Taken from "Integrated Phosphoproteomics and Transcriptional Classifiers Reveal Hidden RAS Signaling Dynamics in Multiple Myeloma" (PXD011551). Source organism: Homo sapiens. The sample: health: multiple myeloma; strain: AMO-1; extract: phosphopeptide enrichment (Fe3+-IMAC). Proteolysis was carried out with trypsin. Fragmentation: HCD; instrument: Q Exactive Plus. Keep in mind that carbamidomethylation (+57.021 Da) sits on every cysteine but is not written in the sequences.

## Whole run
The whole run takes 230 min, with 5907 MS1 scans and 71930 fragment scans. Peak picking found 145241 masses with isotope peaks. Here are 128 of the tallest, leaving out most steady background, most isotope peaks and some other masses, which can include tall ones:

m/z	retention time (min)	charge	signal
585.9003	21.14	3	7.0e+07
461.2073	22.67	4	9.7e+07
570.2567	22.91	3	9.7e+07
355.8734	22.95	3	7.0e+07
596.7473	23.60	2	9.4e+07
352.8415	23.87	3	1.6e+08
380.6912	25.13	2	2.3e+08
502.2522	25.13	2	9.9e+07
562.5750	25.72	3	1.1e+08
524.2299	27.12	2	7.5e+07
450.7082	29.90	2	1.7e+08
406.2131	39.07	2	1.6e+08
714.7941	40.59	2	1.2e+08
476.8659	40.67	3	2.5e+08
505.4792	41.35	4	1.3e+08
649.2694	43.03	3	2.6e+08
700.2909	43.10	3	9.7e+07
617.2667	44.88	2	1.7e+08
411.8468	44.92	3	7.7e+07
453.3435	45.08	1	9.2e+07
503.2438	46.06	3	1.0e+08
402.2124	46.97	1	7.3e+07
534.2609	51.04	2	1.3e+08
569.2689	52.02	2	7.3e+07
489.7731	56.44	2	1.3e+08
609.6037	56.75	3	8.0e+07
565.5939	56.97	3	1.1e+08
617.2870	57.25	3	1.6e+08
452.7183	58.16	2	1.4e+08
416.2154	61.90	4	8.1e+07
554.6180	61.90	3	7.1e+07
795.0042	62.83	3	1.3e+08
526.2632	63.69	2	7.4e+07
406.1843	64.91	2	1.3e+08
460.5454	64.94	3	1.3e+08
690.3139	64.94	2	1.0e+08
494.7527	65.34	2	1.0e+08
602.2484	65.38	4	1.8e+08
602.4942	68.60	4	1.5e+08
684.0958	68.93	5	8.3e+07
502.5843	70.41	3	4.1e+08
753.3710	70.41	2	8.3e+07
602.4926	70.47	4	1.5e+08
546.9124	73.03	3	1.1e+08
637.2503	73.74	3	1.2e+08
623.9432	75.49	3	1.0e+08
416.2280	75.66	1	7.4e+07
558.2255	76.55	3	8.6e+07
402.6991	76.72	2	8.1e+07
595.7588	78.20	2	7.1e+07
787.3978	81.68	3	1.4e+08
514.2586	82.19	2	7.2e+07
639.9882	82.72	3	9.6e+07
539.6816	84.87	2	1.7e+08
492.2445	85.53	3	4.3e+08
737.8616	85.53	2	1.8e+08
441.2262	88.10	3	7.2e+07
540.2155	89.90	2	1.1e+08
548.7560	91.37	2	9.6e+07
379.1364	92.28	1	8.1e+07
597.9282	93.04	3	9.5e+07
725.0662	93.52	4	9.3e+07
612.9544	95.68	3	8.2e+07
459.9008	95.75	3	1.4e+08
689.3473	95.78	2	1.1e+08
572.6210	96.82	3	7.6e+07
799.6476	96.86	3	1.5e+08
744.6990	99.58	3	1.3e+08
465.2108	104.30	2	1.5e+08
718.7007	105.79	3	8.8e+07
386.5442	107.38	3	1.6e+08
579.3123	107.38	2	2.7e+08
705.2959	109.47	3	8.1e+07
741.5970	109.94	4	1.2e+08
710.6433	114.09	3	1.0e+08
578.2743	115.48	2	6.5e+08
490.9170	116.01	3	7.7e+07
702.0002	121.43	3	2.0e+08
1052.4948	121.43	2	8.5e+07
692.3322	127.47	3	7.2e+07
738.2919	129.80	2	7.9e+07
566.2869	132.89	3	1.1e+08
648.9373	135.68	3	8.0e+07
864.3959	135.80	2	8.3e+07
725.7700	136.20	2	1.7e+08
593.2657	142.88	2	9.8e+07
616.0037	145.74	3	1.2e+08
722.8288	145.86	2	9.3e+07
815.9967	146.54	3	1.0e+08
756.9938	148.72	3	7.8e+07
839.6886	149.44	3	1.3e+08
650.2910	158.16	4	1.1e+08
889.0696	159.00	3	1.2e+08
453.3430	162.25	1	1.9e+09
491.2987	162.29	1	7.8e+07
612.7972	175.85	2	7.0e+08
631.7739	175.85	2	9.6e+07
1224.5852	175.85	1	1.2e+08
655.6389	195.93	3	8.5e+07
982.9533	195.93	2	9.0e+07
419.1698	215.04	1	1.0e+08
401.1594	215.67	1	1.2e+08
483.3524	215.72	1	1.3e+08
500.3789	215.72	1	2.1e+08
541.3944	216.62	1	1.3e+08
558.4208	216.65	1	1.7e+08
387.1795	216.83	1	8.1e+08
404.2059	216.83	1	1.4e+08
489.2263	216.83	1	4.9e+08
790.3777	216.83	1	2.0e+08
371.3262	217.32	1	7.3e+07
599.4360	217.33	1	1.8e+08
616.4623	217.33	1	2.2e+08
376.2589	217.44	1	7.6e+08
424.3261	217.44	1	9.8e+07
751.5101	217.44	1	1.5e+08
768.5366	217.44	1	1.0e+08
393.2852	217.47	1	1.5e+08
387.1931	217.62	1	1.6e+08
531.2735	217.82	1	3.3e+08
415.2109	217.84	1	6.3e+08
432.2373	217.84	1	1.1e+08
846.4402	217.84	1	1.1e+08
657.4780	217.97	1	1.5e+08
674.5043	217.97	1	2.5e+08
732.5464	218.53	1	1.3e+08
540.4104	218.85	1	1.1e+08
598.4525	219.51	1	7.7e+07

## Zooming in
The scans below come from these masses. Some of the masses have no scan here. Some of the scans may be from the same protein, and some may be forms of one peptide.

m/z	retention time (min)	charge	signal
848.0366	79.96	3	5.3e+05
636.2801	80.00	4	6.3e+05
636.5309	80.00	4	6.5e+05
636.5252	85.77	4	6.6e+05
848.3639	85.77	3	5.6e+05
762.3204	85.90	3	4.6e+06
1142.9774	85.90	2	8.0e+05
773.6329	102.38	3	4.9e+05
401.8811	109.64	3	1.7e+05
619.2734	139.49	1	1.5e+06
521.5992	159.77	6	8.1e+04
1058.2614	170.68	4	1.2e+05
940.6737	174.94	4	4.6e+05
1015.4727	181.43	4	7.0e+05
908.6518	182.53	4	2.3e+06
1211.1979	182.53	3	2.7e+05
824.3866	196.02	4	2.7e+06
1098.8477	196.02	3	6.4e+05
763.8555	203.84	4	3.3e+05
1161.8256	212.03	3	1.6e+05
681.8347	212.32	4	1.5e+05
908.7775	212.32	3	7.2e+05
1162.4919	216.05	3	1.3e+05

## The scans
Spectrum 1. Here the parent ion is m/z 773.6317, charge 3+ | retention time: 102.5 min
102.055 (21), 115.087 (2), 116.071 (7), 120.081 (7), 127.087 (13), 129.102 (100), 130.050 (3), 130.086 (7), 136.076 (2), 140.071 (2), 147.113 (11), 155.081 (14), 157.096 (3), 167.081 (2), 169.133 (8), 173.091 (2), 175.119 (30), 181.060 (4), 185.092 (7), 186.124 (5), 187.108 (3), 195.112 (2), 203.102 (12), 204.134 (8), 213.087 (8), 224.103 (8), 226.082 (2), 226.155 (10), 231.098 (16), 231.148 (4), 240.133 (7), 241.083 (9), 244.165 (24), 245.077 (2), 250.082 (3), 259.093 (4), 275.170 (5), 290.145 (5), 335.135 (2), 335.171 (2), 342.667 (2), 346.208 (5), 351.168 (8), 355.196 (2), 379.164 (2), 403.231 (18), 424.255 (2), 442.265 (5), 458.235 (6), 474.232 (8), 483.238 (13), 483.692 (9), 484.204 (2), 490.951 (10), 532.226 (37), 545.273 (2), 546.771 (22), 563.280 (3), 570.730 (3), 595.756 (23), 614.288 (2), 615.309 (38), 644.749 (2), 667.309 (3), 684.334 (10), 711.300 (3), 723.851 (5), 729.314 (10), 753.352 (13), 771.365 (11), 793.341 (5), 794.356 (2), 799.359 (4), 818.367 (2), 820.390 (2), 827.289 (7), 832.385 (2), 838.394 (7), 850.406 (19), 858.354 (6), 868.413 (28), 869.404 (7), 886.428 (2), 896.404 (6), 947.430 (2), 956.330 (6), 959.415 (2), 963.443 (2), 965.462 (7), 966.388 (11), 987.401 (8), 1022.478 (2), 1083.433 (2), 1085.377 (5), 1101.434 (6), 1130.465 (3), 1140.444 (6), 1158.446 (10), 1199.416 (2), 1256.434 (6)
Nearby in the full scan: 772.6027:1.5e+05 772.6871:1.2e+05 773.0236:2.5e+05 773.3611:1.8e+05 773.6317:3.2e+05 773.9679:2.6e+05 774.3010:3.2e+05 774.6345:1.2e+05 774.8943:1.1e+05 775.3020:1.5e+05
Interpretation: TEARSS[Phospho]DEENGPPSS[Phospho]PDLDR
Match probability: 0.70
Could also be: TEARS[Phospho]SDEENGPPSS[Phospho]PDLDR (0.25)
The fragments leave the site open.
Labelled peaks for the leading candidate: 175.119 (y1), 290.145 (y2), 403.231 (y3), 615.309 (y5), 966.388 (y8), 483.692 (y8^2), 532.226 (y9^2), 231.098 (b2), 458.235 (b4), 545.273 (b5), 827.289 (b7), 956.330 (b8), 1085.377 (b9), 1199.416 (b10), 1256.434 (b11), 684.334 (y6-H3PO4), 342.667 (y6-H3PO4^2), 771.365 (y7-H3PO4), 868.413 (y8-H3PO4), 965.462 (y9-H3PO4), 483.238 (y9-H3PO4^2), 1022.478 (y10-H3PO4), 213.087 (b2-H2O), 614.288 (b6-H3PO4), 729.314 (b7-H3PO4), 858.354 (b8-H3PO4), 987.401 (b9-H3PO4), 1101.434 (b10-H3PO4), 1158.446 (b11-H3PO4), 203.102 (a2), 102.055 (imm. E)

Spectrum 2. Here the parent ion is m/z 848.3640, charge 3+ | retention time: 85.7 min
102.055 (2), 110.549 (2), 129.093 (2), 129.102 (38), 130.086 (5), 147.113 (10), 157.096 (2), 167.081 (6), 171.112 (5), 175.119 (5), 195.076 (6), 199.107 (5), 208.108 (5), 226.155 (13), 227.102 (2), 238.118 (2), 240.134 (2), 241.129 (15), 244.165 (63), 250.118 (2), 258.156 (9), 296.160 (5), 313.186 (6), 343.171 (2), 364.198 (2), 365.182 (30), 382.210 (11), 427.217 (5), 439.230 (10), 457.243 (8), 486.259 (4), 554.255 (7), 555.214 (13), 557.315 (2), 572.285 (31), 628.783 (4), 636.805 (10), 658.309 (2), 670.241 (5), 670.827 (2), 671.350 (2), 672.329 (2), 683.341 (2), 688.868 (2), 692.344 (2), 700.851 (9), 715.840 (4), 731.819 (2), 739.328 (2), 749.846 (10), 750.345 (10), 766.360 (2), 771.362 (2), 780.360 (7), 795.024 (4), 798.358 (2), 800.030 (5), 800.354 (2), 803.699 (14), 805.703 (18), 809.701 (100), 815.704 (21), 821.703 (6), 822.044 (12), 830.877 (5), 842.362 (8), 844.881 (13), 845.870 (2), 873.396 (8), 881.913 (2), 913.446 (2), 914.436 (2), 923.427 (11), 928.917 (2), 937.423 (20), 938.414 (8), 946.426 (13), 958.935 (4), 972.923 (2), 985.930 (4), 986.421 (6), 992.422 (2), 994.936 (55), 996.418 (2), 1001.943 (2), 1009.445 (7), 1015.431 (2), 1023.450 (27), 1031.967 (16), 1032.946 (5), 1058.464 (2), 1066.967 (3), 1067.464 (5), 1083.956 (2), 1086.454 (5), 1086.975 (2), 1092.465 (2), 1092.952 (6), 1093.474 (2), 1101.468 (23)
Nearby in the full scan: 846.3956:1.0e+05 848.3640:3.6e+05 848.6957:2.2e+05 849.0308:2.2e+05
Interpretation: TRWLNSGRGDEASEEGQN[Deamidated]GSS[Phospho]PK
Match probability: 0.90
Labelled peaks: 147.113 (y1), 244.165 (y2), 555.214 (y5), 670.241 (y6), 258.156 (b2), 557.315 (b4), 671.350 (b5), 486.259 (b8^2), 572.285 (b10^2), 636.805 (b11^2), 672.329 (b12^2), 715.840 (b13^2), 780.360 (b14^2), 844.881 (b15^2), 873.396 (b16^2), 937.423 (b17^2), 994.936 (b18^2), 1023.450 (b19^2), 1066.967 (b20^2), 129.102 (y1-H2O), 130.086 (y1-NH3), 226.155 (y2-H2O), 313.186 (y3-H3PO4), 157.096 (y3-H3PO4^2), 457.243 (y5-H3PO4), 1015.431 (y10-H3PO4), 241.129 (b2-NH3), 771.362 (b14-H2O^2), 928.917 (b17-NH3^2), 985.930 (b18-H2O^2), 986.421 (b18-NH3^2), 1058.464 (b20-NH3^2), 1101.468 (b21-H3PO4^2), 815.704 (precursor-H3PO4^3), 842.362 (precursor-H2O^3), 102.055 (imm. E), 1067.464 (b20^2 13C)

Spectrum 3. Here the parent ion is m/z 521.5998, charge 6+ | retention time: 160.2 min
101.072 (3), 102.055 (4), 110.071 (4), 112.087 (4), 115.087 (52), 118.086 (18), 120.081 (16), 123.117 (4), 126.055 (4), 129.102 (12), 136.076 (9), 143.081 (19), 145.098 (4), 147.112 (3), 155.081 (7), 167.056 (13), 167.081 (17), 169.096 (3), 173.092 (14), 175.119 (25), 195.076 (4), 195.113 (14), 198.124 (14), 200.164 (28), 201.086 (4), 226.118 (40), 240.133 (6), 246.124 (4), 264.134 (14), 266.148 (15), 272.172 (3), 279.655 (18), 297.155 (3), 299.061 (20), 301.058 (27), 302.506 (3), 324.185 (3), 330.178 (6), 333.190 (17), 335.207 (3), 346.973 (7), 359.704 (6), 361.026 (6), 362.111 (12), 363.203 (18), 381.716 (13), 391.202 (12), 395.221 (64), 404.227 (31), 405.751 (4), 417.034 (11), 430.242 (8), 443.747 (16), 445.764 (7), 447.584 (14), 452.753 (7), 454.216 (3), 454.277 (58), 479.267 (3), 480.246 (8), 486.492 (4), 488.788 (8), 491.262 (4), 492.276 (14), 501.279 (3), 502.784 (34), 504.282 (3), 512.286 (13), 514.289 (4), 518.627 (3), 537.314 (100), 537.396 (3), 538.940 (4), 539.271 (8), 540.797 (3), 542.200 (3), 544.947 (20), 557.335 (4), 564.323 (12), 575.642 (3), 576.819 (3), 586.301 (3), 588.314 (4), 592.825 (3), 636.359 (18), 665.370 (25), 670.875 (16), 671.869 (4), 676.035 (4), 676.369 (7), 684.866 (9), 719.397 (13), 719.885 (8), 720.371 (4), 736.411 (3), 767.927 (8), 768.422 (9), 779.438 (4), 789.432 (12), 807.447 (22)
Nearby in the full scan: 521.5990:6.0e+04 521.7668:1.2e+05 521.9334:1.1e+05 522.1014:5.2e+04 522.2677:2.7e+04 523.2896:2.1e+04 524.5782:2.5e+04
Interpretation: AATAARPPAPPPAPQPPS[Phospho]PTPS[Phospho]PPRPTLAR
Match probability: 0.80
Could also be: AATAARPPAPPPAPQPPSPT[Phospho]PS[Phospho]PPRPTLAR (0.05)
The fragments leave the site open.
Labelled peaks for the leading candidate: 175.119 (y1), 557.335 (y5), 405.751 (y7^2), 454.277 (y8^2), 586.301 (y10^2), 391.202 (y10^3), 143.081 (b2), 736.411 (b8), 807.447 (b9), 404.227 (b9^2), 452.753 (b10^2), 501.279 (b11^2), 445.764 (y8-NH3^2), 488.788 (y9-H3PO4^2), 537.314 (y10-H3PO4^2), 636.359 (y12-H3PO4^2), 226.118 (b3-H2O), 297.155 (b4-H2O), 359.704 (b8-H2O^2), 789.432 (b9-H2O), 395.221 (b9-H2O^2), 443.747 (b10-H2O^2), 492.276 (b11-H2O^2), 540.797 (b12-H2O^2), 115.087 (a2), 145.098 (internal-AT-CO), 155.081 (internal-AT-H2O), 169.096 (internal-PA), 173.092 (internal-AT), 195.113 (internal-PP), 266.148 (internal-PPA), 362.111 (internal-PPS[Phospho]), 363.203 (internal-PPAP), 491.262 (internal-PPAPQ), 588.314 (internal-PPPAPQ), 101.072 (imm. Q), 112.087 (imm. R-NH3)

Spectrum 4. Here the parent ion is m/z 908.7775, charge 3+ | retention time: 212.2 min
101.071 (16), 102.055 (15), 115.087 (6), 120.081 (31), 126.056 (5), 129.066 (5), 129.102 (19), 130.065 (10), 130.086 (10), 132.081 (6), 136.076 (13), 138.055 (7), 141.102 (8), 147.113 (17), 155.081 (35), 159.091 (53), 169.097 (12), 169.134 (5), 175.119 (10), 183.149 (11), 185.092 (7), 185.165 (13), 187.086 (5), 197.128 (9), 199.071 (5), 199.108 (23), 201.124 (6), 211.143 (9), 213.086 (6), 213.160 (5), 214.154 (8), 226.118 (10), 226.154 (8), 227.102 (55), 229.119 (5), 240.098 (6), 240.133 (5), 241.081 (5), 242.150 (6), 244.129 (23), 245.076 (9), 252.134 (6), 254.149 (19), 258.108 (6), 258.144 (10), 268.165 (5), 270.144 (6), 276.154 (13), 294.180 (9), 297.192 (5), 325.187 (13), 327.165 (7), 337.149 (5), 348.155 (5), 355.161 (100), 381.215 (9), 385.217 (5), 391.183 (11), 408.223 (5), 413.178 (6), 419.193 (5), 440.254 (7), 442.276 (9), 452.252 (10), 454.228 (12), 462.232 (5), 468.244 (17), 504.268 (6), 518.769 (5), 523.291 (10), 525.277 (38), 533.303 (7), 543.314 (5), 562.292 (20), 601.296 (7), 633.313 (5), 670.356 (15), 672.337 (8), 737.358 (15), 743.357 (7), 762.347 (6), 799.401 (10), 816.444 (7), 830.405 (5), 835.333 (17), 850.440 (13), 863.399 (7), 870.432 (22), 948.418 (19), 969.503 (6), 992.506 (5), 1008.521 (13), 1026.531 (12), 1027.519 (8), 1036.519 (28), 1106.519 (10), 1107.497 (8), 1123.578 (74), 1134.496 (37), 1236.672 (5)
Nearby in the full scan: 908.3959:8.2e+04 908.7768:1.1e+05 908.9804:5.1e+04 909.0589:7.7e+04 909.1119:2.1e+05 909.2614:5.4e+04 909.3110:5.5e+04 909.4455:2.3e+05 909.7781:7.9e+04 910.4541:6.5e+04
Interpretation: LDRAS[Phospho]PDLWPEQLPGVAEFAASFK
Match probability: 0.99
Labelled peaks: 147.113 (y1), 294.180 (y2), 381.215 (y3), 452.252 (y4), 523.291 (y5), 670.356 (y6), 799.401 (y7), 870.432 (y8), 969.503 (y9), 1026.531 (y10), 1123.578 (y11), 562.292 (y11^2), 1236.672 (y12), 229.119 (b2), 385.217 (b3), 835.333 (b7), 948.418 (b8), 1134.496 (b9), 129.102 (y1-H2O), 130.086 (y1-NH3), 327.165 (y6-NH3^2), 1008.521 (y10-H2O), 525.277 (b5-H3PO4), 737.358 (b7-H3PO4), 850.440 (b8-H3PO4), 1036.519 (b9-H3PO4), 518.769 (b9-H3PO4^2), 201.124 (a2), 155.081 (internal-PG), 183.149 (internal-LP-CO), 185.092 (internal-PD-CO), 199.108 (internal-PE-CO), 211.143 (internal-LP), 213.086 (internal-PD), 214.154 (internal-QL-CO), 227.102 (internal-PE), 240.098 (internal-EQ-H2O), 242.150 (internal-QL), 254.149 (internal-PGV), 258.108 (internal-EQ), 268.165 (internal-LPG), 325.187 (internal-PGVA), 337.149 (internal-PEQ-H2O), 348.155 (internal-AEF), 355.161 (internal-PEQ), 419.193 (internal-AEFA), 454.228 (internal-PGVAE), 468.244 (internal-PEQL), 601.296 (internal-PGVAEF), 101.071 (imm. Q), 102.055 (imm. E), 120.081 (imm. F), 159.091 (imm. W)

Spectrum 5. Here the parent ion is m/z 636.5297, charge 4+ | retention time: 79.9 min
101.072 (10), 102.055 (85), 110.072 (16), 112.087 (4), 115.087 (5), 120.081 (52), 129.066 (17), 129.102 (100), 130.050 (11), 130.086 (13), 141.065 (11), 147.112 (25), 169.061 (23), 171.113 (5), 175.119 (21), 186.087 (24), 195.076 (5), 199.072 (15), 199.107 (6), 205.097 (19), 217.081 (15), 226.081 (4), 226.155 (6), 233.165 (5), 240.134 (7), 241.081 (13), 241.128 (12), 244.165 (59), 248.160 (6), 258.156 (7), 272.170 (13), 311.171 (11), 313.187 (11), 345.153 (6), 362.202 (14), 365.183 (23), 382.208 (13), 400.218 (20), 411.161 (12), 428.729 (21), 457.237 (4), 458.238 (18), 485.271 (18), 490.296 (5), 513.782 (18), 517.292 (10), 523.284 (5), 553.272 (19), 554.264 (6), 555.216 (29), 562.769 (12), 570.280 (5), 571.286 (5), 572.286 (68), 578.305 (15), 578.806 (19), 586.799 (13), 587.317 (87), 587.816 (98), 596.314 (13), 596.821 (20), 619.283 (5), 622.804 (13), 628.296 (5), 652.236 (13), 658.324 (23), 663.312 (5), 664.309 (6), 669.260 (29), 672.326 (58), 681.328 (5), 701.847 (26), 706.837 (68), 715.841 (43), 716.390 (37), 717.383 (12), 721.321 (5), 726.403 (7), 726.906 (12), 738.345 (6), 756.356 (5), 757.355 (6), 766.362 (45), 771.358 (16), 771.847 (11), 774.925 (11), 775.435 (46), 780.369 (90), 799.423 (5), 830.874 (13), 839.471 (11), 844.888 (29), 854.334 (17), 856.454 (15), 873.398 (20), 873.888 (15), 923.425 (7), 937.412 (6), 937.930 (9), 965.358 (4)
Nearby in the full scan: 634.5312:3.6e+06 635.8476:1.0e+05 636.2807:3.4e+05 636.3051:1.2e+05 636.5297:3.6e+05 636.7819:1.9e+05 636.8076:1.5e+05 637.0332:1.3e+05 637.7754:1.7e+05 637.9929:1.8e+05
Interpretation: TRWLNSGRGDEASEEGQNGSS[Phospho]PK selected as M+1
Match probability: 0.95
Labelled peaks: 147.112 (y1), 244.165 (y2), 411.161 (y3), 555.216 (y5), 669.260 (y6), 854.334 (y8), 258.156 (b2), 572.286 (b10^2), 672.326 (b12^2), 715.841 (b13^2), 780.369 (b14^2), 844.888 (b15^2), 873.398 (b16^2), 937.412 (b17^2), 129.102 (y1-H2O), 130.086 (y1-NH3), 226.155 (y2-H2O), 313.187 (y3-H3PO4), 400.218 (y4-H3PO4), 457.237 (y5-H3PO4), 571.286 (y6-H3PO4), 652.236 (y6-NH3), 756.356 (y8-H3PO4), 965.358 (y9-H2O), 241.128 (b2-NH3), 628.296 (b11-NH3^2), 706.837 (b13-H2O^2), 771.358 (b14-H2O^2), 771.847 (b14-NH3^2), 101.072 (imm. Q), 102.055 (imm. E), 112.087 (imm. R-NH3), 757.355 (y8-H3PO4 13C)

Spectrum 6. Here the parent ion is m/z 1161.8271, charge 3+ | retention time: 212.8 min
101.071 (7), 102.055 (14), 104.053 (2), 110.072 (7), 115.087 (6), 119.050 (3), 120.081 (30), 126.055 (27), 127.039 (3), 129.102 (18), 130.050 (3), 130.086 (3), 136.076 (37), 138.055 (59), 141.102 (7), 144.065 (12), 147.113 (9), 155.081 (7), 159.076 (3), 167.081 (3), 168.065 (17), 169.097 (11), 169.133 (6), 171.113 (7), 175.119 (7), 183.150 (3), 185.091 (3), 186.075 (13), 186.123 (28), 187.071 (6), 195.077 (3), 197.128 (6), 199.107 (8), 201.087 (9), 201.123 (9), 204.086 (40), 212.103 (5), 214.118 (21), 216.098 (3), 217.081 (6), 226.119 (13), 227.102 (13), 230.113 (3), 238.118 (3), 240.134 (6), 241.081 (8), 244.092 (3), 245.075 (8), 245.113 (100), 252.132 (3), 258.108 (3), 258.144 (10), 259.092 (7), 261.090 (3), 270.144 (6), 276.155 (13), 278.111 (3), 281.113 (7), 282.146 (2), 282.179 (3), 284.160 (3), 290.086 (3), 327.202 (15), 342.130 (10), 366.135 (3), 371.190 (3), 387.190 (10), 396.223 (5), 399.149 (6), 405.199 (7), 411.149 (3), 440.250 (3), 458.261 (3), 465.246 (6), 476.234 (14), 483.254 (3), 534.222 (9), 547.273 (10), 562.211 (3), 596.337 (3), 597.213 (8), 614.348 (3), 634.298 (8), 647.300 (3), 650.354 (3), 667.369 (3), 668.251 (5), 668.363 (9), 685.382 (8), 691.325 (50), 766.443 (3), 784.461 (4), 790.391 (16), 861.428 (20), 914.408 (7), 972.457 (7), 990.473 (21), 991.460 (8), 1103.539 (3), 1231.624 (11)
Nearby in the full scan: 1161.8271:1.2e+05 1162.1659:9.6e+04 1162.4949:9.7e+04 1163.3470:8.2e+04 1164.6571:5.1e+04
Interpretation: NVLSSLAVYAEDS[Phospho]EPES[Phospho]DGEAGIEAVGSAAEEK
Match probability: 0.60
Could also be: NVLSSLAVY[Phospho]AEDSEPES[Phospho]DGEAGIEAVGSAAEEK (0.30); NVLSSLAVY[Phospho]AEDS[Phospho]EPESDGEAGIEAVGSAAEEK (0.10)
The fragments leave the site open.
Labelled peaks for the leading candidate: 147.113 (y1), 276.155 (y2), 405.199 (y3), 476.234 (y4), 547.273 (y5), 634.298 (y6), 691.325 (y7), 790.391 (y8), 861.428 (y9), 990.473 (y10), 1103.539 (y11), 1231.624 (y13), 214.118 (b2), 327.202 (b3), 614.348 (b6), 685.382 (b7), 784.461 (b8), 129.102 (y1-H2O), 130.086 (y1-NH3), 258.144 (y2-H2O), 387.190 (y3-H2O), 972.457 (y10-H2O), 914.408 (y19-H3PO4^2), 396.223 (b4-H2O), 483.254 (b5-H2O), 596.337 (b6-H2O), 667.369 (b7-H2O), 668.363 (b7-NH3), 766.443 (b8-H2O), 186.123 (a2), 212.103 (internal-SAA-H2O), 216.098 (internal-GSA), 230.113 (internal-SAA), 258.108 (internal-GEA), 371.190 (internal-EAGI), 102.055 (imm. E), 136.076 (imm. Y)

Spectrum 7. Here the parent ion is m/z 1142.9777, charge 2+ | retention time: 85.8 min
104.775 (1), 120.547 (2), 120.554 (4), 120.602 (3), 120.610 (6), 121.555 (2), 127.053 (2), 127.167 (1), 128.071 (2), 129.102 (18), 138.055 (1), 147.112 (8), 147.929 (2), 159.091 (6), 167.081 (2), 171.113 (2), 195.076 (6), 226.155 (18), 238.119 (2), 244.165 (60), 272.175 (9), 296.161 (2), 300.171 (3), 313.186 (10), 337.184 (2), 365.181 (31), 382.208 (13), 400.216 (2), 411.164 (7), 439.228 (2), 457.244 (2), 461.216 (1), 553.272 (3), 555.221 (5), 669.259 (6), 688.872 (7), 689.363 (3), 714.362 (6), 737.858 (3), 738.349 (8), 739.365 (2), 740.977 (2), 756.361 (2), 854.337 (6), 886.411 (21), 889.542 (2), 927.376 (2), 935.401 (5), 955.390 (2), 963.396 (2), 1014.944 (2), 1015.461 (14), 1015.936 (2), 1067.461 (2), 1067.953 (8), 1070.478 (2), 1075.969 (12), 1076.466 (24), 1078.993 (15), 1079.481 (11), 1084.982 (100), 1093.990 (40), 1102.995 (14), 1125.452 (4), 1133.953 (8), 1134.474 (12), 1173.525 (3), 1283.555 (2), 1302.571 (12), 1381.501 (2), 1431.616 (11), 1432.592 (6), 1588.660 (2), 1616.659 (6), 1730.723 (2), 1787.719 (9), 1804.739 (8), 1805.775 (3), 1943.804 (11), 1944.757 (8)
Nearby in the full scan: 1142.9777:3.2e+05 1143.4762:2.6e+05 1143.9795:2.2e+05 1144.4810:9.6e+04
Against scan 2, this peptide measures about 258.13 Da lighter. The peaks in common include that scan's y1, y2 and y5.
Interpretation: WLNSGRGDEASEEGQNGSS[Phospho]PK
Match probability: 0.98
Labelled peaks: 147.112 (y1), 244.165 (y2), 411.164 (y3), 555.221 (y5), 669.259 (y6), 854.337 (y8), 300.171 (b2), 714.362 (b6), 886.411 (b8), 1015.461 (b9), 1173.525 (b11), 1302.571 (b12), 1431.616 (b13), 1730.723 (b16), 129.102 (y1-H2O), 226.155 (y2-H2O), 313.186 (y3-H3PO4), 400.216 (y4-H3PO4), 457.244 (y5-H3PO4), 756.361 (y8-H3PO4), 927.376 (y18-H2O^2), 1943.804 (b19-H3PO4), 272.175 (a2), 1093.990 (precursor-H3PO4^2), 1133.953 (precursor-H2O^2), 1134.474 (precursor-NH3^2), 159.091 (imm. W)

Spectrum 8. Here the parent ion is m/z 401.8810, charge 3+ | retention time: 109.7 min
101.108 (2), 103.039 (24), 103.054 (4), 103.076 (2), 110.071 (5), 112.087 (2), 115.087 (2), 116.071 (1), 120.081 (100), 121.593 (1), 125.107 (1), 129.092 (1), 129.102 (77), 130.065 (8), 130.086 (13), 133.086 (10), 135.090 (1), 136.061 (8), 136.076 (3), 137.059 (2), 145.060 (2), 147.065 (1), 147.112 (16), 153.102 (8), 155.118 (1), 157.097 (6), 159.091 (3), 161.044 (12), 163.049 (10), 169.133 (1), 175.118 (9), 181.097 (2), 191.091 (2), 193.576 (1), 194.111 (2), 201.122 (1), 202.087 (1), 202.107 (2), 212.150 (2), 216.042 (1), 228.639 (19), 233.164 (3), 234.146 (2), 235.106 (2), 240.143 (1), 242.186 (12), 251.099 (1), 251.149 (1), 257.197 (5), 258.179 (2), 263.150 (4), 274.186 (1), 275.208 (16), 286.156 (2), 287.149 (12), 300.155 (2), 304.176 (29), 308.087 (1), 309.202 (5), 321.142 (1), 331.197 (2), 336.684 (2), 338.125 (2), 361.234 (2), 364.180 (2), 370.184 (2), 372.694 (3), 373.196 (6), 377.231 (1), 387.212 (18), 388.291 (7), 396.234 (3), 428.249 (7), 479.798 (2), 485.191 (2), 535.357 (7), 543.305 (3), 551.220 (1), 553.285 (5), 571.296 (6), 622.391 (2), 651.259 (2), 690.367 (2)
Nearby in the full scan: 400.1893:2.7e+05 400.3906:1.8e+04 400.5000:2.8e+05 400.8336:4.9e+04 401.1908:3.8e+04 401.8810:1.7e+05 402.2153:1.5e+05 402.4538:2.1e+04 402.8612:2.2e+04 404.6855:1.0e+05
Interpretation: FRT[Phospho]PSFLKK
Match probability: 0.99
Labelled peaks: 147.112 (y1), 275.208 (y2), 388.291 (y3), 535.357 (y4), 622.391 (y5), 304.176 (b2), 485.191 (b3), 129.102 (y1-H2O), 130.086 (y1-NH3), 257.197 (y2-H2O), 258.179 (y2-NH3), 479.798 (y8-H3PO4^2), 287.149 (b2-NH3), 387.212 (b3-H3PO4), 194.111 (b3-H3PO4^2), 571.296 (b5-H3PO4), 651.259 (b5-H2O), 286.156 (b5-H3PO4^2), 235.106 (internal-SF), 242.186 (internal-LK), 101.108 (imm. K), 112.087 (imm. R-NH3), 120.081 (imm. F)

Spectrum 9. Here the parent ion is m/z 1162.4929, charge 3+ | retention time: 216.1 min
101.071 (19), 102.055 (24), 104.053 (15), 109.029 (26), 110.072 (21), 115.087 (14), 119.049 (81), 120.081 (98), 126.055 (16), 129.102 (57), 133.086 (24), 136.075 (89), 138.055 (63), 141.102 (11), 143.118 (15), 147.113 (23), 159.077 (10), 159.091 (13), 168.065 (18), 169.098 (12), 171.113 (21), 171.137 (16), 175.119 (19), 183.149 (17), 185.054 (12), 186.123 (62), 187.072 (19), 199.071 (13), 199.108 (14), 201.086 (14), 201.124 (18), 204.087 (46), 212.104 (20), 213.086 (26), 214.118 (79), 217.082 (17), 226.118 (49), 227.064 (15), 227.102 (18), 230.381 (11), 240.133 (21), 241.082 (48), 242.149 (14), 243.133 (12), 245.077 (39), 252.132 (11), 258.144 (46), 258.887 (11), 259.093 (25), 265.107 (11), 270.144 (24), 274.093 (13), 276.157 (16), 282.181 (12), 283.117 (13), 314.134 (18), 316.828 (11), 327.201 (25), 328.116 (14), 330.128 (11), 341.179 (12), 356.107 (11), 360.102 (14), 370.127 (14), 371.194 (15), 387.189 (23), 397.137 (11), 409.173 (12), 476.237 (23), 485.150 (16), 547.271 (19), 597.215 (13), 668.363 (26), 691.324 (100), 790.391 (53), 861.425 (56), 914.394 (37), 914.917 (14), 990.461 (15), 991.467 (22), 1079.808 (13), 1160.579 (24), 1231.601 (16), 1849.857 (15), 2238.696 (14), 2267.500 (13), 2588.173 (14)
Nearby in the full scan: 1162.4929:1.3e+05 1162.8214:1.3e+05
Interpretation: NVLSS[Phospho]LAVYAEDS[Phospho]EPESDGEAGIEAVGSAAEEK selected as M+2
Match probability: 0.20
Could also be: NVLSSLAVYAEDS[Phospho]EPES[Phospho]DGEAGIEAVGSAAEEK selected as M+2 (0.15); NVLSS[Phospho]LAVYAEDSEPES[Phospho]DGEAGIEAVGSAAEEK selected as M+2 (0.15); NVLS[Phospho]SLAVYAEDS[Phospho]EPESDGEAGIEAVGSAAEEK selected as M+2 (0.10)
The fragments leave the site open.
Labelled peaks for the leading candidate: 147.113 (y1), 276.157 (y2), 476.237 (y4), 547.271 (y5), 691.324 (y7), 790.391 (y8), 861.425 (y9), 990.461 (y10), 1160.579 (y12), 1231.601 (y13), 214.118 (b2), 327.201 (b3), 129.102 (y1-H2O), 258.144 (y2-H2O), 387.189 (y3-H2O), 914.917 (y19-NH3^2), 186.123 (a2), 242.149 (internal-AGI), 314.134 (internal-PES), 330.128 (internal-AEE), 371.194 (internal-EAGI), 102.055 (imm. E), 136.075 (imm. Y), 991.467 (y10 13C)

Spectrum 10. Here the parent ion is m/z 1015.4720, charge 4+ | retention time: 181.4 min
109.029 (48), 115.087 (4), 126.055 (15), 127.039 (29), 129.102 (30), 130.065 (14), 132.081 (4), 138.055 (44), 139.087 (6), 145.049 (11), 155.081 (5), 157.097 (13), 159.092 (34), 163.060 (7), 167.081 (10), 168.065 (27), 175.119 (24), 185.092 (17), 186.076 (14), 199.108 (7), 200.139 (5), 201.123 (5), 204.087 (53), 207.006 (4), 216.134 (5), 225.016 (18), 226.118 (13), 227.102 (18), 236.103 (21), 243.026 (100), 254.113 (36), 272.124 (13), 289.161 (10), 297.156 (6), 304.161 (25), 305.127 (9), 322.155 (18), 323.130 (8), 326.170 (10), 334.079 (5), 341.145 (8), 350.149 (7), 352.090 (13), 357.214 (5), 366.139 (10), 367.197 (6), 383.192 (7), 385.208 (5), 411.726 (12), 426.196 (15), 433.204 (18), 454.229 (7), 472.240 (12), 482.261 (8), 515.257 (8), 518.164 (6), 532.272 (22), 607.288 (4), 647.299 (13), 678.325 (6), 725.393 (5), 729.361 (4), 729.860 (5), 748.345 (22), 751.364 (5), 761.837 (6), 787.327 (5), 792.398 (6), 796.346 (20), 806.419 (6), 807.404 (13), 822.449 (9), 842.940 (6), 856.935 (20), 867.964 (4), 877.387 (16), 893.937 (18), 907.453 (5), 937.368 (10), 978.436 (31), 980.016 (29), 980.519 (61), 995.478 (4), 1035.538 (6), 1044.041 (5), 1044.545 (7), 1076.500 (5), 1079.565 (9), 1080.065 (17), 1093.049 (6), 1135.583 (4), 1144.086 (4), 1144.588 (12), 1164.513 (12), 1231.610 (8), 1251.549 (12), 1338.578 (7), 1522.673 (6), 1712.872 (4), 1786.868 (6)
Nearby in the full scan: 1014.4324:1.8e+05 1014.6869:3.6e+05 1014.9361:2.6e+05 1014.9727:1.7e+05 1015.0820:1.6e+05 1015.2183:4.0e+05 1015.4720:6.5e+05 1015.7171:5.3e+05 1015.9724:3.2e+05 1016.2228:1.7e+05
Interpretation: WYKEAKPGAAEPEVGVPSSLSPSS[Phospho]PSSSWTETDVEER selected as M+2
Match probability: 0.80
Could also be: WYKEAKPGAAEPEVGVPSSLS[Phospho]PSSPSSSWTETDVEER selected as M+2 (0.10)
The fragments leave the site open.
Labelled peaks for the leading candidate: 175.119 (y1), 304.161 (y2), 433.204 (y3), 532.272 (y4), 647.299 (y5), 748.345 (y6), 877.387 (y7), 978.436 (y8), 1164.513 (y9), 1251.549 (y10), 1338.578 (y11), 1522.673 (y13), 761.837 (y13^2), 350.149 (b2), 607.288 (b4), 678.325 (b5), 806.419 (b6), 1231.610 (b11), 729.361 (b13^2), 807.404 (b15^2), 1712.872 (b16), 856.935 (b16^2), 796.346 (y14-H3PO4^2), 472.240 (b8-NH3^2), 322.155 (a2), 226.118 (internal-PGA), 254.113 (internal-AAE-H2O), 272.124 (internal-AAE), 297.156 (internal-PGAA), 326.170 (internal-PEV), 334.079 (internal-PSS[Phospho]-H2O), 352.090 (internal-PSS[Phospho]), 383.192 (internal-PEVG), 385.208 (internal-EVGV), 426.196 (internal-PGAAE), 482.261 (internal-PEVGV), 159.092 (imm. W), 729.860 (b13^2 13C)

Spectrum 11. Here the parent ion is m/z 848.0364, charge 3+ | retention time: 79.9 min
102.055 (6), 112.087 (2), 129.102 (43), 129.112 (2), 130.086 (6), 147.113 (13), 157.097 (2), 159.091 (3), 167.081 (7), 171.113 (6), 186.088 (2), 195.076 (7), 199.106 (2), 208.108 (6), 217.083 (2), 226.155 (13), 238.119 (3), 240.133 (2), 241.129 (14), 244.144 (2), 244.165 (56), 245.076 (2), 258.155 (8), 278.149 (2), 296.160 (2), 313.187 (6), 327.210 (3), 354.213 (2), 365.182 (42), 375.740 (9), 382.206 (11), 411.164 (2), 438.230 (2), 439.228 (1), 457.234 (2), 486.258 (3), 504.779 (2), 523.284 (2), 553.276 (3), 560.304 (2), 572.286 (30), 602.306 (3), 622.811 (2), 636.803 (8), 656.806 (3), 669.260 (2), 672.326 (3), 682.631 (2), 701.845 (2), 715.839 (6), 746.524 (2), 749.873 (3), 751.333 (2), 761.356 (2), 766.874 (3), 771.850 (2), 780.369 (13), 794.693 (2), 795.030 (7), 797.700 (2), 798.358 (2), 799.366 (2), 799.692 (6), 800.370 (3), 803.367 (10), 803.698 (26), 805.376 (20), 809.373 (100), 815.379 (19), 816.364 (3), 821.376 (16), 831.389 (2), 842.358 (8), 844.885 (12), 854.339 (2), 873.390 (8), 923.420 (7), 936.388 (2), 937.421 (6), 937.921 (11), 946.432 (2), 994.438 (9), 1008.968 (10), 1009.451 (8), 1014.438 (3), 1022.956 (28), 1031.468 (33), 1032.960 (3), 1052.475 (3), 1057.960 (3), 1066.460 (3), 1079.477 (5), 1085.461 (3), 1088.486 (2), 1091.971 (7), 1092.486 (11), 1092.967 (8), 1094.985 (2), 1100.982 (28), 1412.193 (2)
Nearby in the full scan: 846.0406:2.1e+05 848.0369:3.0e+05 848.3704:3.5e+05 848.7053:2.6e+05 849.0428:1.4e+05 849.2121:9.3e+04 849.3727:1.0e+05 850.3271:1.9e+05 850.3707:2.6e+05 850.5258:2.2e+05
Compared with scan 2, this peptide measures about 0.98 Da lighter. Shared peaks include that scan's b12^2, b13^2, b14^2, b15^2, b16^2, b17^2, y1 and y2. Moved by the same mass, divided by the ion's charge: that scan's b18^2 to 994.438, b19^2 to 1022.956, b20^2 to 1066.460, y6 to 669.260.
Interpretation: TRWLNSGRGDEASEEGQNGSS[Phospho]PK
Match probability: 0.98
Labelled peaks: 147.113 (y1), 244.165 (y2), 411.164 (y3), 669.260 (y6), 854.339 (y8), 936.388 (y18^2), 258.155 (b2), 486.258 (b8^2), 572.286 (b10^2), 636.803 (b11^2), 672.326 (b12^2), 715.839 (b13^2), 780.369 (b14^2), 844.885 (b15^2), 873.390 (b16^2), 937.421 (b17^2), 994.438 (b18^2), 1022.956 (b19^2), 1066.460 (b20^2), 129.102 (y1-H2O), 130.086 (y1-NH3), 226.155 (y2-H2O), 313.187 (y3-H3PO4), 157.097 (y3-H3PO4^2), 457.234 (y5-H3PO4), 1014.438 (y10-H3PO4), 241.129 (b2-NH3), 771.850 (b14-NH3^2), 1057.960 (b20-NH3^2), 1100.982 (b21-H3PO4^2), 815.379 (precursor-H3PO4^3), 842.358 (precursor-NH3^3), 102.055 (imm. E), 112.087 (imm. R-NH3), 129.112 (imm. R), 159.091 (imm. W), 937.921 (b17^2 13C)

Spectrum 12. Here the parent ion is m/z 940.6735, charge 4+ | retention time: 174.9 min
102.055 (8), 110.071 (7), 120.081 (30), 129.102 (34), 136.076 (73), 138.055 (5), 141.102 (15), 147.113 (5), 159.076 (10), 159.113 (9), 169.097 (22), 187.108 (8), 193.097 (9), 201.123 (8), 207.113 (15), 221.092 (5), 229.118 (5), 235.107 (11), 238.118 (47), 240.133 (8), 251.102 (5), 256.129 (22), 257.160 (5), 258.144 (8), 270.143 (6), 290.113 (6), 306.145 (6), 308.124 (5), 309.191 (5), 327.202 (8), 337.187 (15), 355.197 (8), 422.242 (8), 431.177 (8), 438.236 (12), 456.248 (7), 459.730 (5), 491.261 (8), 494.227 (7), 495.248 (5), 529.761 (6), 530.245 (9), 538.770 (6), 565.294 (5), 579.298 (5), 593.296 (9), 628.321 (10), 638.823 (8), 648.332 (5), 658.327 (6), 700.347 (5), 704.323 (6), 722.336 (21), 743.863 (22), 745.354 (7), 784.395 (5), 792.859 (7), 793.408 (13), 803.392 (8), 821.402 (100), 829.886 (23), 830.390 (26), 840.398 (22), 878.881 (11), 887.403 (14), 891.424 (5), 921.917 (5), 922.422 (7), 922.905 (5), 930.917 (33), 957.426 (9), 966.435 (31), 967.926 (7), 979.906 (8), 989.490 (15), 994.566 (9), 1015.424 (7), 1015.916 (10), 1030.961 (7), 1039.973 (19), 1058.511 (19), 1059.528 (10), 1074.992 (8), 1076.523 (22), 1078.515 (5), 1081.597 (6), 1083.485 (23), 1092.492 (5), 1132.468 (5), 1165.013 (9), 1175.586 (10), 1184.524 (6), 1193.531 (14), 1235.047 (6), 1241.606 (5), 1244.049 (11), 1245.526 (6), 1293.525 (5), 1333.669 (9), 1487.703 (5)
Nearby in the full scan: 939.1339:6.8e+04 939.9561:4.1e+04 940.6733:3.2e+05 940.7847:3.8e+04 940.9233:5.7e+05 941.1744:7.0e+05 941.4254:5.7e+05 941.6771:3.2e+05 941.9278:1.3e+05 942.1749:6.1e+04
Interpretation: KYSDVEVPASVTGYSFASDGDSGTCSPLRHS[Phospho]FQK
Match probability: 0.80
Could also be: KYSDVEVPASVTGYSFASDGDSGTCS[Phospho]PLRHSFQK (0.15)
The fragments leave the site open.
Labelled peaks for the leading candidate: 147.113 (y1), 422.242 (y3), 792.859 (y13^2), 878.881 (y15^2), 979.906 (y17^2), 1015.424 (y18^2), 1132.468 (y20^2), 494.227 (b4), 593.296 (b5), 722.336 (b6), 821.402 (b7), 459.730 (b8^2), 989.490 (b9), 495.248 (b9^2), 1076.523 (b10), 538.770 (b10^2), 1175.586 (b11), 638.823 (b12^2), 1333.669 (b13), 1030.961 (b20^2), 129.102 (y1-H2O), 257.160 (y2-H2O), 258.144 (y2-NH3), 491.261 (y4-H3PO4), 628.321 (y5-H3PO4), 994.566 (y8-H3PO4), 1081.597 (y9-H3PO4), 1241.606 (y10-H3PO4), 700.347 (y12-H3PO4^2), 743.863 (y13-H3PO4^2), 829.886 (y15-H3PO4^2), 887.403 (y16-H3PO4^2), 930.917 (y17-H3PO4^2), 966.435 (y18-H3PO4^2), 1039.973 (y19-H3PO4^2), 1083.485 (y20-H3PO4^2), 1165.013 (y21-H3PO4^2), 1193.531 (y22-H3PO4^2), 1244.049 (y23-H3PO4^2), 704.323 (b6-H2O), 803.392 (b7-H2O), 1058.511 (b10-H2O), 529.761 (b10-H2O^2), 530.245 (b10-NH3^2), 579.298 (b11-H2O^2), 658.327 (b13-H2O^2), 565.294 (a5), 793.408 (a7), 141.102 (internal-PA-CO), 159.076 (internal-AS), 159.113 (internal-SV-CO), 169.097 (internal-PA), 187.108 (internal-SV), 193.097 (internal-GY-CO), 201.123 (internal-VT), 207.113 (internal-SF-CO), 221.092 (internal-GY), 229.118 (internal-VE), 235.107 (internal-SF), 238.118 (internal-PAS-H2O), 251.102 (internal-YS), 256.129 (internal-PAS), 290.113 (internal-GYS-H2O), 306.145 (internal-SFA), 308.124 (internal-GYS), 355.197 (internal-VPAS), 431.177 (internal-SDVE), 456.248 (internal-PASVT), 102.055 (imm. E), 110.071 (imm. H), 120.081 (imm. F), 136.076 (imm. Y), 830.390 (y15-H3PO4^2 13C)

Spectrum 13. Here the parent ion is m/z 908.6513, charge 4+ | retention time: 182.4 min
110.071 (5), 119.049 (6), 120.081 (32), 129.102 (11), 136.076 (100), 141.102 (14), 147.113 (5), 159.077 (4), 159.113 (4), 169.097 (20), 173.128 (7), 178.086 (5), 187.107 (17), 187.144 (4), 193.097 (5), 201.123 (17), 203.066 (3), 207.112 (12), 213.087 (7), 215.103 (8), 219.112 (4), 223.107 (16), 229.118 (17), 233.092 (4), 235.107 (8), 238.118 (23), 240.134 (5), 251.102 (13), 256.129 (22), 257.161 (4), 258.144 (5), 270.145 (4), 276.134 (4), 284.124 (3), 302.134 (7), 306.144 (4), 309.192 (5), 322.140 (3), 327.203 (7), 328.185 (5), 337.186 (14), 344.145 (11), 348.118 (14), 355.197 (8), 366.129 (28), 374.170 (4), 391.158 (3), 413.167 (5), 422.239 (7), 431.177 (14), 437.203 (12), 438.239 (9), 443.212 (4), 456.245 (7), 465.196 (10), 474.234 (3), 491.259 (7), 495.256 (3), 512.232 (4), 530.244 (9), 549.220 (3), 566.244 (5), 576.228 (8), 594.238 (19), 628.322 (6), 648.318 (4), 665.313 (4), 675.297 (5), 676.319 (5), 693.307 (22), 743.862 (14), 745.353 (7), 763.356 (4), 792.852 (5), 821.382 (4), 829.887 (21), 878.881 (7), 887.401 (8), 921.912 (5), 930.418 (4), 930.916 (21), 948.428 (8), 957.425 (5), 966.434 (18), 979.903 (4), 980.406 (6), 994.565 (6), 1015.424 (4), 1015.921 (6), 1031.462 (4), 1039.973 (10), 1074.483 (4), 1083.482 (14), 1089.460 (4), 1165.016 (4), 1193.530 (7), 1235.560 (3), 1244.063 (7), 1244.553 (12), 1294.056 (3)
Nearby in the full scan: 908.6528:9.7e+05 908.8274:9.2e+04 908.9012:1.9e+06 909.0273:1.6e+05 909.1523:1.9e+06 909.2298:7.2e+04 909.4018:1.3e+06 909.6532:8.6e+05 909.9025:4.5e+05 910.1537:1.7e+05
Interpretation: YSDVEVPASVTGYSFASDGDSGTCSPLRHS[Phospho]FQK
Match probability: 0.90
Could also be: YSDVEVPASVTGYSFASDGDSGTCS[Phospho]PLRHSFQK (0.05)
The fragments leave the site open.
Labelled peaks for the leading candidate: 147.113 (y1), 422.239 (y3), 792.852 (y13^2), 878.881 (y15^2), 979.903 (y17^2), 1015.424 (y18^2), 251.102 (b2), 366.129 (b3), 465.196 (b4), 594.238 (b5), 693.307 (b6), 948.428 (b9), 129.102 (y1-H2O), 257.161 (y2-H2O), 258.144 (y2-NH3), 491.259 (y4-H3PO4), 628.322 (y5-H3PO4), 994.565 (y8-H3PO4), 743.862 (y13-H3PO4^2), 829.887 (y15-H3PO4^2), 887.401 (y16-H3PO4^2), 930.916 (y17-H3PO4^2), 966.434 (y18-H3PO4^2), 1039.973 (y19-H3PO4^2), 1083.482 (y20-H3PO4^2), 1165.016 (y21-H3PO4^2), 1193.530 (y22-H3PO4^2), 233.092 (b2-H2O), 348.118 (b3-H2O), 576.228 (b5-H2O), 675.297 (b6-H2O), 930.418 (b9-H2O), 223.107 (a2), 437.203 (a4), 566.244 (a5), 665.313 (a6), 141.102 (internal-PA-CO), 159.077 (internal-AS), 159.113 (internal-SV-CO), 169.097 (internal-PA), 173.128 (internal-VT-CO), 187.107 (internal-SV), 201.123 (internal-VT), 203.066 (internal-SD), 207.112 (internal-SF-CO), 215.103 (internal-DV), 219.112 (internal-FA), 229.118 (internal-VE), 235.107 (internal-SF), 238.118 (internal-PAS-H2O), 256.129 (internal-PAS), 276.134 (internal-FQ), 284.124 (internal-SDV-H2O), 302.134 (internal-SDV), 306.144 (internal-SFA), 322.140 (internal-TGY), 328.185 (internal-VEV), 344.145 (internal-DVE), 355.197 (internal-VPAS), 431.177 (internal-SDVE), 443.212 (internal-DVEV), 456.245 (internal-PASVT), 110.071 (imm. H), 120.081 (imm. F), 136.076 (imm. Y), 980.406 (y17^2 13C), 1015.921 (y18^2 13C)

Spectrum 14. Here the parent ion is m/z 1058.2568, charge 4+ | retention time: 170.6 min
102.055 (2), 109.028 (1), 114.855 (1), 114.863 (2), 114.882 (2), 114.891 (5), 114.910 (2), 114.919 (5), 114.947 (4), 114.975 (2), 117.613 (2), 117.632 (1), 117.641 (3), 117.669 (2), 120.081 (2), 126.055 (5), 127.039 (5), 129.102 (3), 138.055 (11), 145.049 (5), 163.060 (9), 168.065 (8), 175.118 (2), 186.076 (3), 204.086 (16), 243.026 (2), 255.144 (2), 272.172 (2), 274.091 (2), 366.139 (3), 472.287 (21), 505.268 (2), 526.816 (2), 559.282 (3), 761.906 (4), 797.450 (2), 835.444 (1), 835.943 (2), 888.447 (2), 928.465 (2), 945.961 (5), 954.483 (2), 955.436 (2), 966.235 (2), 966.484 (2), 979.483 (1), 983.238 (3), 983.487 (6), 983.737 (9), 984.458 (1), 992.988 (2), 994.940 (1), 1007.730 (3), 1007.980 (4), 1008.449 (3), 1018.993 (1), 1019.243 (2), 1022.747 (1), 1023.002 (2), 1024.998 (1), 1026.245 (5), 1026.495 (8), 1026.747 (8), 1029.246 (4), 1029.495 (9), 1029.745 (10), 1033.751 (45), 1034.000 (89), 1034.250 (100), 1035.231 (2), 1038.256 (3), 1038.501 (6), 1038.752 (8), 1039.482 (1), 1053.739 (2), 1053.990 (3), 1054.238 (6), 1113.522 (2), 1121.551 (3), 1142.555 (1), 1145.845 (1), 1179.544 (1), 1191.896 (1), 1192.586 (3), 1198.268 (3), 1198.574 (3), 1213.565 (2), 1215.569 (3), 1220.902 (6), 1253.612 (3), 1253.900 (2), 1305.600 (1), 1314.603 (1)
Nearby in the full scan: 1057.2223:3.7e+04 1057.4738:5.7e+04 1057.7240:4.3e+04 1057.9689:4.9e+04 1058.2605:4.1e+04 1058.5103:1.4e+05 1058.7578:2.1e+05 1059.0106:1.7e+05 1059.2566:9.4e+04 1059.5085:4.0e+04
Interpretation: SDSIRPALNS[Phospho]PVERPSSDQEEGETSAQTERVPLDLSPR
Match probability: 0.50
Could also be: SDSIRPALNSPVERPSS[Phospho]DQEEGETSAQTERVPLDLSPR (0.25); SDSIRPALNSPVERPS[Phospho]SDQEEGETSAQTERVPLDLSPR (0.15)
The fragments leave the site open.
Labelled peaks for the leading candidate: 175.118 (y1), 272.172 (y2), 472.287 (y4), 797.450 (y7), 526.816 (y9^2), 835.444 (y15^2), 928.465 (y17^2), 992.988 (y18^2), 1121.551 (y20^2), 1314.603 (y24^2), 1007.730 (y36^4), 559.282 (b5), 954.483 (b9), 994.940 (b18^2), 255.144 (y2-NH3), 1213.565 (y22-H2O^2), 1305.600 (y24-H2O^2), 888.447 (b17-H3PO4^2), 945.961 (b18-H3PO4^2), 1033.751 (precursor-H3PO4^4), 1053.739 (precursor-H2O^4), 1053.990 (precursor-NH3^4), 102.055 (imm. E), 835.943 (y15^2 13C), 1007.980 (y36^4 13C), 1034.000 (precursor-H3PO4^4 13C), 1034.250 (precursor-H3PO4^4 13C2), 1054.238 (precursor-NH3^4 13C)

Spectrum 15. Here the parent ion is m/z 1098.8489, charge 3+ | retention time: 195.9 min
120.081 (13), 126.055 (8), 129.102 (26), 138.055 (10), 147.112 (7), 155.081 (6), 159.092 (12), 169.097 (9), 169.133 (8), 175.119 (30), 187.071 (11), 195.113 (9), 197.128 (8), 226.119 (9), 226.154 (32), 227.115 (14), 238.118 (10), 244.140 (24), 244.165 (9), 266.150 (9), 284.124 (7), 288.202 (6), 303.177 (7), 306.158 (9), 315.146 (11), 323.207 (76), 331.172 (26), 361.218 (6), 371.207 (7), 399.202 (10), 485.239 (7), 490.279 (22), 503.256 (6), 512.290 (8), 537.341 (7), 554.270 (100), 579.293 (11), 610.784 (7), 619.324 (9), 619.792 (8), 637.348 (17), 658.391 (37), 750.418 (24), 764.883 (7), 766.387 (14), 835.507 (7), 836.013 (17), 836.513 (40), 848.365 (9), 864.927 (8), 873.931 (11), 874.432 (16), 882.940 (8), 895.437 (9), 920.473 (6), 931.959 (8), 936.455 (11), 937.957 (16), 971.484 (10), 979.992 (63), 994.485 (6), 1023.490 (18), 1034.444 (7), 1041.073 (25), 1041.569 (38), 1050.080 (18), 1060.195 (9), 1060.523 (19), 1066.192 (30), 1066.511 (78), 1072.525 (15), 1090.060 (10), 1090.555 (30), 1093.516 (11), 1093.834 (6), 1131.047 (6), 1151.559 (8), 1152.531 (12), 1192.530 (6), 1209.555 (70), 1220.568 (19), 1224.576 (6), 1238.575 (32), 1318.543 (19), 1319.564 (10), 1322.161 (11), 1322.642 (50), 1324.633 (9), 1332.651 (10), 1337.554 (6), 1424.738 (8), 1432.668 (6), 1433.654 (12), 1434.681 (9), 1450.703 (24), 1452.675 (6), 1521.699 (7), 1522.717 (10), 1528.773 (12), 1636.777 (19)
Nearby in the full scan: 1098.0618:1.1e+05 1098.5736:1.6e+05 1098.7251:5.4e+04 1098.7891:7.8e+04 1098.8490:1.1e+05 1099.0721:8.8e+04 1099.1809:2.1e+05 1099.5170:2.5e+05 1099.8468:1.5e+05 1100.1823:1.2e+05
Interpretation: SRSPGS[Phospho]PVGEGTGSPPKWQIGEQEFEALMR
Match probability: 0.95
Labelled peaks: 175.119 (y1), 306.158 (y2), 490.279 (y4), 619.324 (y5), 766.387 (y6), 895.437 (y7), 1023.490 (y8), 1152.531 (y9), 1209.555 (y10), 1322.642 (y11), 1450.703 (y12), 1636.777 (y13), 882.940 (y14^2), 979.992 (y16^2), 1131.047 (y20^2), 1322.161 (y24^2), 244.140 (b2), 331.172 (b3), 485.239 (b5), 848.365 (b8), 1192.530 (y10-NH3), 1433.654 (y12-NH3), 874.432 (y14-NH3^2), 971.484 (y16-NH3^2), 227.115 (b2-NH3), 554.270 (b6-H3PO4), 936.455 (b10-H3PO4), 1238.575 (b14-H3PO4), 1318.543 (b14-H2O), 619.792 (b14-H3PO4^2), 1432.668 (b16-H3PO4), 873.931 (b18-H3PO4^2), 937.957 (b19-H3PO4^2), 303.177 (a3), 1066.192 (precursor-H3PO4^3), 155.081 (internal-PG), 169.133 (internal-PV-CO), 187.071 (internal-GE), 195.113 (internal-PP), 197.128 (internal-PV), 226.154 (internal-PK), 315.146 (internal-WQ), 323.207 (internal-PPK), 637.348 (internal-PPKWQ), 120.081 (imm. F), 159.092 (imm. W)

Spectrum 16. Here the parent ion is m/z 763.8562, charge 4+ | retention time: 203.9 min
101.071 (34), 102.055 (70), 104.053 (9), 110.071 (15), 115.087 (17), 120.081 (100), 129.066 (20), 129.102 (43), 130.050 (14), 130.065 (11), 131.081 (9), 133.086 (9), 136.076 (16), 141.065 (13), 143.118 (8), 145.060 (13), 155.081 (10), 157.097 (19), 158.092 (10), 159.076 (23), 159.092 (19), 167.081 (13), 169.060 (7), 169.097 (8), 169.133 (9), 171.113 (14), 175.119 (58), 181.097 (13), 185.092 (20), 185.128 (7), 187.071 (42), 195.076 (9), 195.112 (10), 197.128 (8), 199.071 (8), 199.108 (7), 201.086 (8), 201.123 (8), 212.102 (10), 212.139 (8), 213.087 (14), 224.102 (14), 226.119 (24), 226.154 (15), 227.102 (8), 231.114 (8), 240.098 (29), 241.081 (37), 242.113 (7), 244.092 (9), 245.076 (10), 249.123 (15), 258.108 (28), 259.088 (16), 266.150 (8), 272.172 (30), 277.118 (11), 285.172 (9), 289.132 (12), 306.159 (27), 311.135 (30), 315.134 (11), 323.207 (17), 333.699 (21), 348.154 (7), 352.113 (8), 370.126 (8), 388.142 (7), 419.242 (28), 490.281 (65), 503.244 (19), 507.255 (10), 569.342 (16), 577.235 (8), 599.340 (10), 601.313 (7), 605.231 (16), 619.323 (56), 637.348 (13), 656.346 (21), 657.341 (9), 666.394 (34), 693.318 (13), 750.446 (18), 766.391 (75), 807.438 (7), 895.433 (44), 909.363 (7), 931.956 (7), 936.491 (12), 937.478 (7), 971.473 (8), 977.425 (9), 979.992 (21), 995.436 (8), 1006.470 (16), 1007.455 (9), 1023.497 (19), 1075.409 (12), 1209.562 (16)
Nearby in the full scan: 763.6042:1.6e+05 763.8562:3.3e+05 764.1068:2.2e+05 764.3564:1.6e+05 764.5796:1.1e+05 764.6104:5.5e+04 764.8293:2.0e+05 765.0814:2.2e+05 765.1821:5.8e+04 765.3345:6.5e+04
Interpretation: SPGS[Phospho]PVGEGTGSPPKWQIGEQEFEALMR selected as M+1
Match probability: 0.75
Could also be: SPGSPVGEGTGS[Phospho]PPKWQIGEQEFEALMR selected as M+1 (0.10); S[Phospho]PGSPVGEGTGSPPKWQIGEQEFEALMR selected as M+1 (0.05)
The fragments leave the site open.
Labelled peaks for the leading candidate: 175.119 (y1), 306.159 (y2), 419.242 (y3), 490.281 (y4), 619.323 (y5), 766.391 (y6), 895.433 (y7), 1023.497 (y8), 1209.562 (y10), 979.992 (y16^2), 185.092 (b2), 242.113 (b3), 605.231 (b6), 158.092 (y1-NH3), 289.132 (y2-NH3), 601.313 (y5-H2O), 1006.470 (y8-NH3), 503.244 (y8-H2O^2), 971.473 (y16-NH3^2), 167.081 (b2-H2O), 224.102 (b3-H2O), 311.135 (b4-H3PO4), 507.255 (b6-H3PO4), 693.318 (b8-H3PO4), 995.436 (b12-H3PO4), 1075.409 (b12-H2O), 157.097 (a2), 577.235 (a6), 131.081 (internal-GT-CO), 141.065 (internal-GT-H2O), 143.118 (internal-IG-CO), 145.060 (internal-GS), 155.081 (internal-PG), 159.076 (internal-GT), 169.060 (internal-GE-H2O), 169.133 (internal-PV-CO), 171.113 (internal-IG), 185.128 (internal-AL), 187.071 (internal-GE), 195.112 (internal-PP), 197.128 (internal-PV), 201.086 (internal-EA), 226.154 (internal-PK), 240.098 (internal-EQ-H2O), 244.092 (internal-GEG), 249.123 (internal-EF-CO), 258.108 (internal-EQ), 277.118 (internal-EF), 323.207 (internal-PPK), 348.154 (internal-FEA), 637.348 (internal-PPKWQ), 101.071 (imm. Q), 102.055 (imm. E), 104.053 (imm. M), 120.081 (imm. F), 159.092 (imm. W)

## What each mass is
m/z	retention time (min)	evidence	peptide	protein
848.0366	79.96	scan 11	TRWLNSGRGDEASEEGQNGSS[Phospho]PK	ADD1
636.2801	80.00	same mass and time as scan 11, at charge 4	TRWLNSGRGDEASEEGQNGSS[Phospho]PK	ADD1
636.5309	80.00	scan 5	TRWLNSGRGDEASEEGQNGSS[Phospho]PK selected as M+1	ADD1
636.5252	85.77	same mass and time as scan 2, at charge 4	TRWLNSGRGDEASEEGQN[Deamidated]GSS[Phospho]PK	ADD1
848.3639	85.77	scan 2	TRWLNSGRGDEASEEGQN[Deamidated]GSS[Phospho]PK	ADD1
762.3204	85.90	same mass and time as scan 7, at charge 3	WLNSGRGDEASEEGQNGSS[Phospho]PK	ADD1
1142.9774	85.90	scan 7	WLNSGRGDEASEEGQNGSS[Phospho]PK	ADD1
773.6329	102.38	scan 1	TEARSS[Phospho]DEENGPPSS[Phospho]PDLDR (site uncertain)	AKT1S1
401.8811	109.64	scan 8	FRT[Phospho]PSFLKK	ADD1 (or a close relative)
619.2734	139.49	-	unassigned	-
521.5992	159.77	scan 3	AATAARPPAPPPAPQPPS[Phospho]PTPS[Phospho]PPRPTLAR (site uncertain)	AKT1S1
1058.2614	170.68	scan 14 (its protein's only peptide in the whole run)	SDSIRPALNS[Phospho]PVERPSSDQEEGETSAQTERVPLDLSPR (site uncertain)	AMFR (rests on one peptide)
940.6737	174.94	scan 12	KYSDVEVPASVTGYSFASDGDSGTCSPLRHS[Phospho]FQK (site uncertain)	ADD1
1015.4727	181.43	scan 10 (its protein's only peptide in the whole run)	WYKEAKPGAAEPEVGVPSSLSPSS[Phospho]PSSSWTETDVEER selected as M+2 (site uncertain)	PDE12 (rests on one peptide)
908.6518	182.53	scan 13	YSDVEVPASVTGYSFASDGDSGTCSPLRHS[Phospho]FQK (site uncertain)	ADD1
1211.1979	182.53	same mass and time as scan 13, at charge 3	YSDVEVPASVTGYSFASDGDSGTCSPLRHS[Phospho]FQK (site uncertain)	ADD1
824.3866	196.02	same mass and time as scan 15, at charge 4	SRSPGS[Phospho]PVGEGTGSPPKWQIGEQEFEALMR	ADD1
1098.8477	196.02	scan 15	SRSPGS[Phospho]PVGEGTGSPPKWQIGEQEFEALMR	ADD1
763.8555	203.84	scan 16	SPGS[Phospho]PVGEGTGSPPKWQIGEQEFEALMR selected as M+1 (site uncertain)	ADD1
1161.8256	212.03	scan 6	NVLSSLAVYAEDS[Phospho]EPES[Phospho]DGEAGIEAVGSAAEEK (site uncertain)	SAP30BP
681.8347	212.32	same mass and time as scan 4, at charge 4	LDRAS[Phospho]PDLWPEQLPGVAEFAASFK	LIN52
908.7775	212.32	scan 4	LDRAS[Phospho]PDLWPEQLPGVAEFAASFK	LIN52
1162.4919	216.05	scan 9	NVLSS[Phospho]LAVYAEDS[Phospho]EPESDGEAGIEAVGSAAEEK selected as M+2 (only a guess)	SAP30BP, if the peptide is right

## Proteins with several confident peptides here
- Scans 1 and 3: 2 peptides of Proline-rich AKT1 substrate 1 (AKT1S1, Q96B36). These scans cover residues 71-100 and 198-217 of its 256 residues.
- Scans 2, 5, 7, 8, 11, 12, 13, 15 and 16: 7 peptides of Alpha-adducin (ADD1, P35611). These scans cover residues 353-382, 406-439, 445-467 and 722-730 of its 737 residues. 1 of the peptides could also come from a close relative.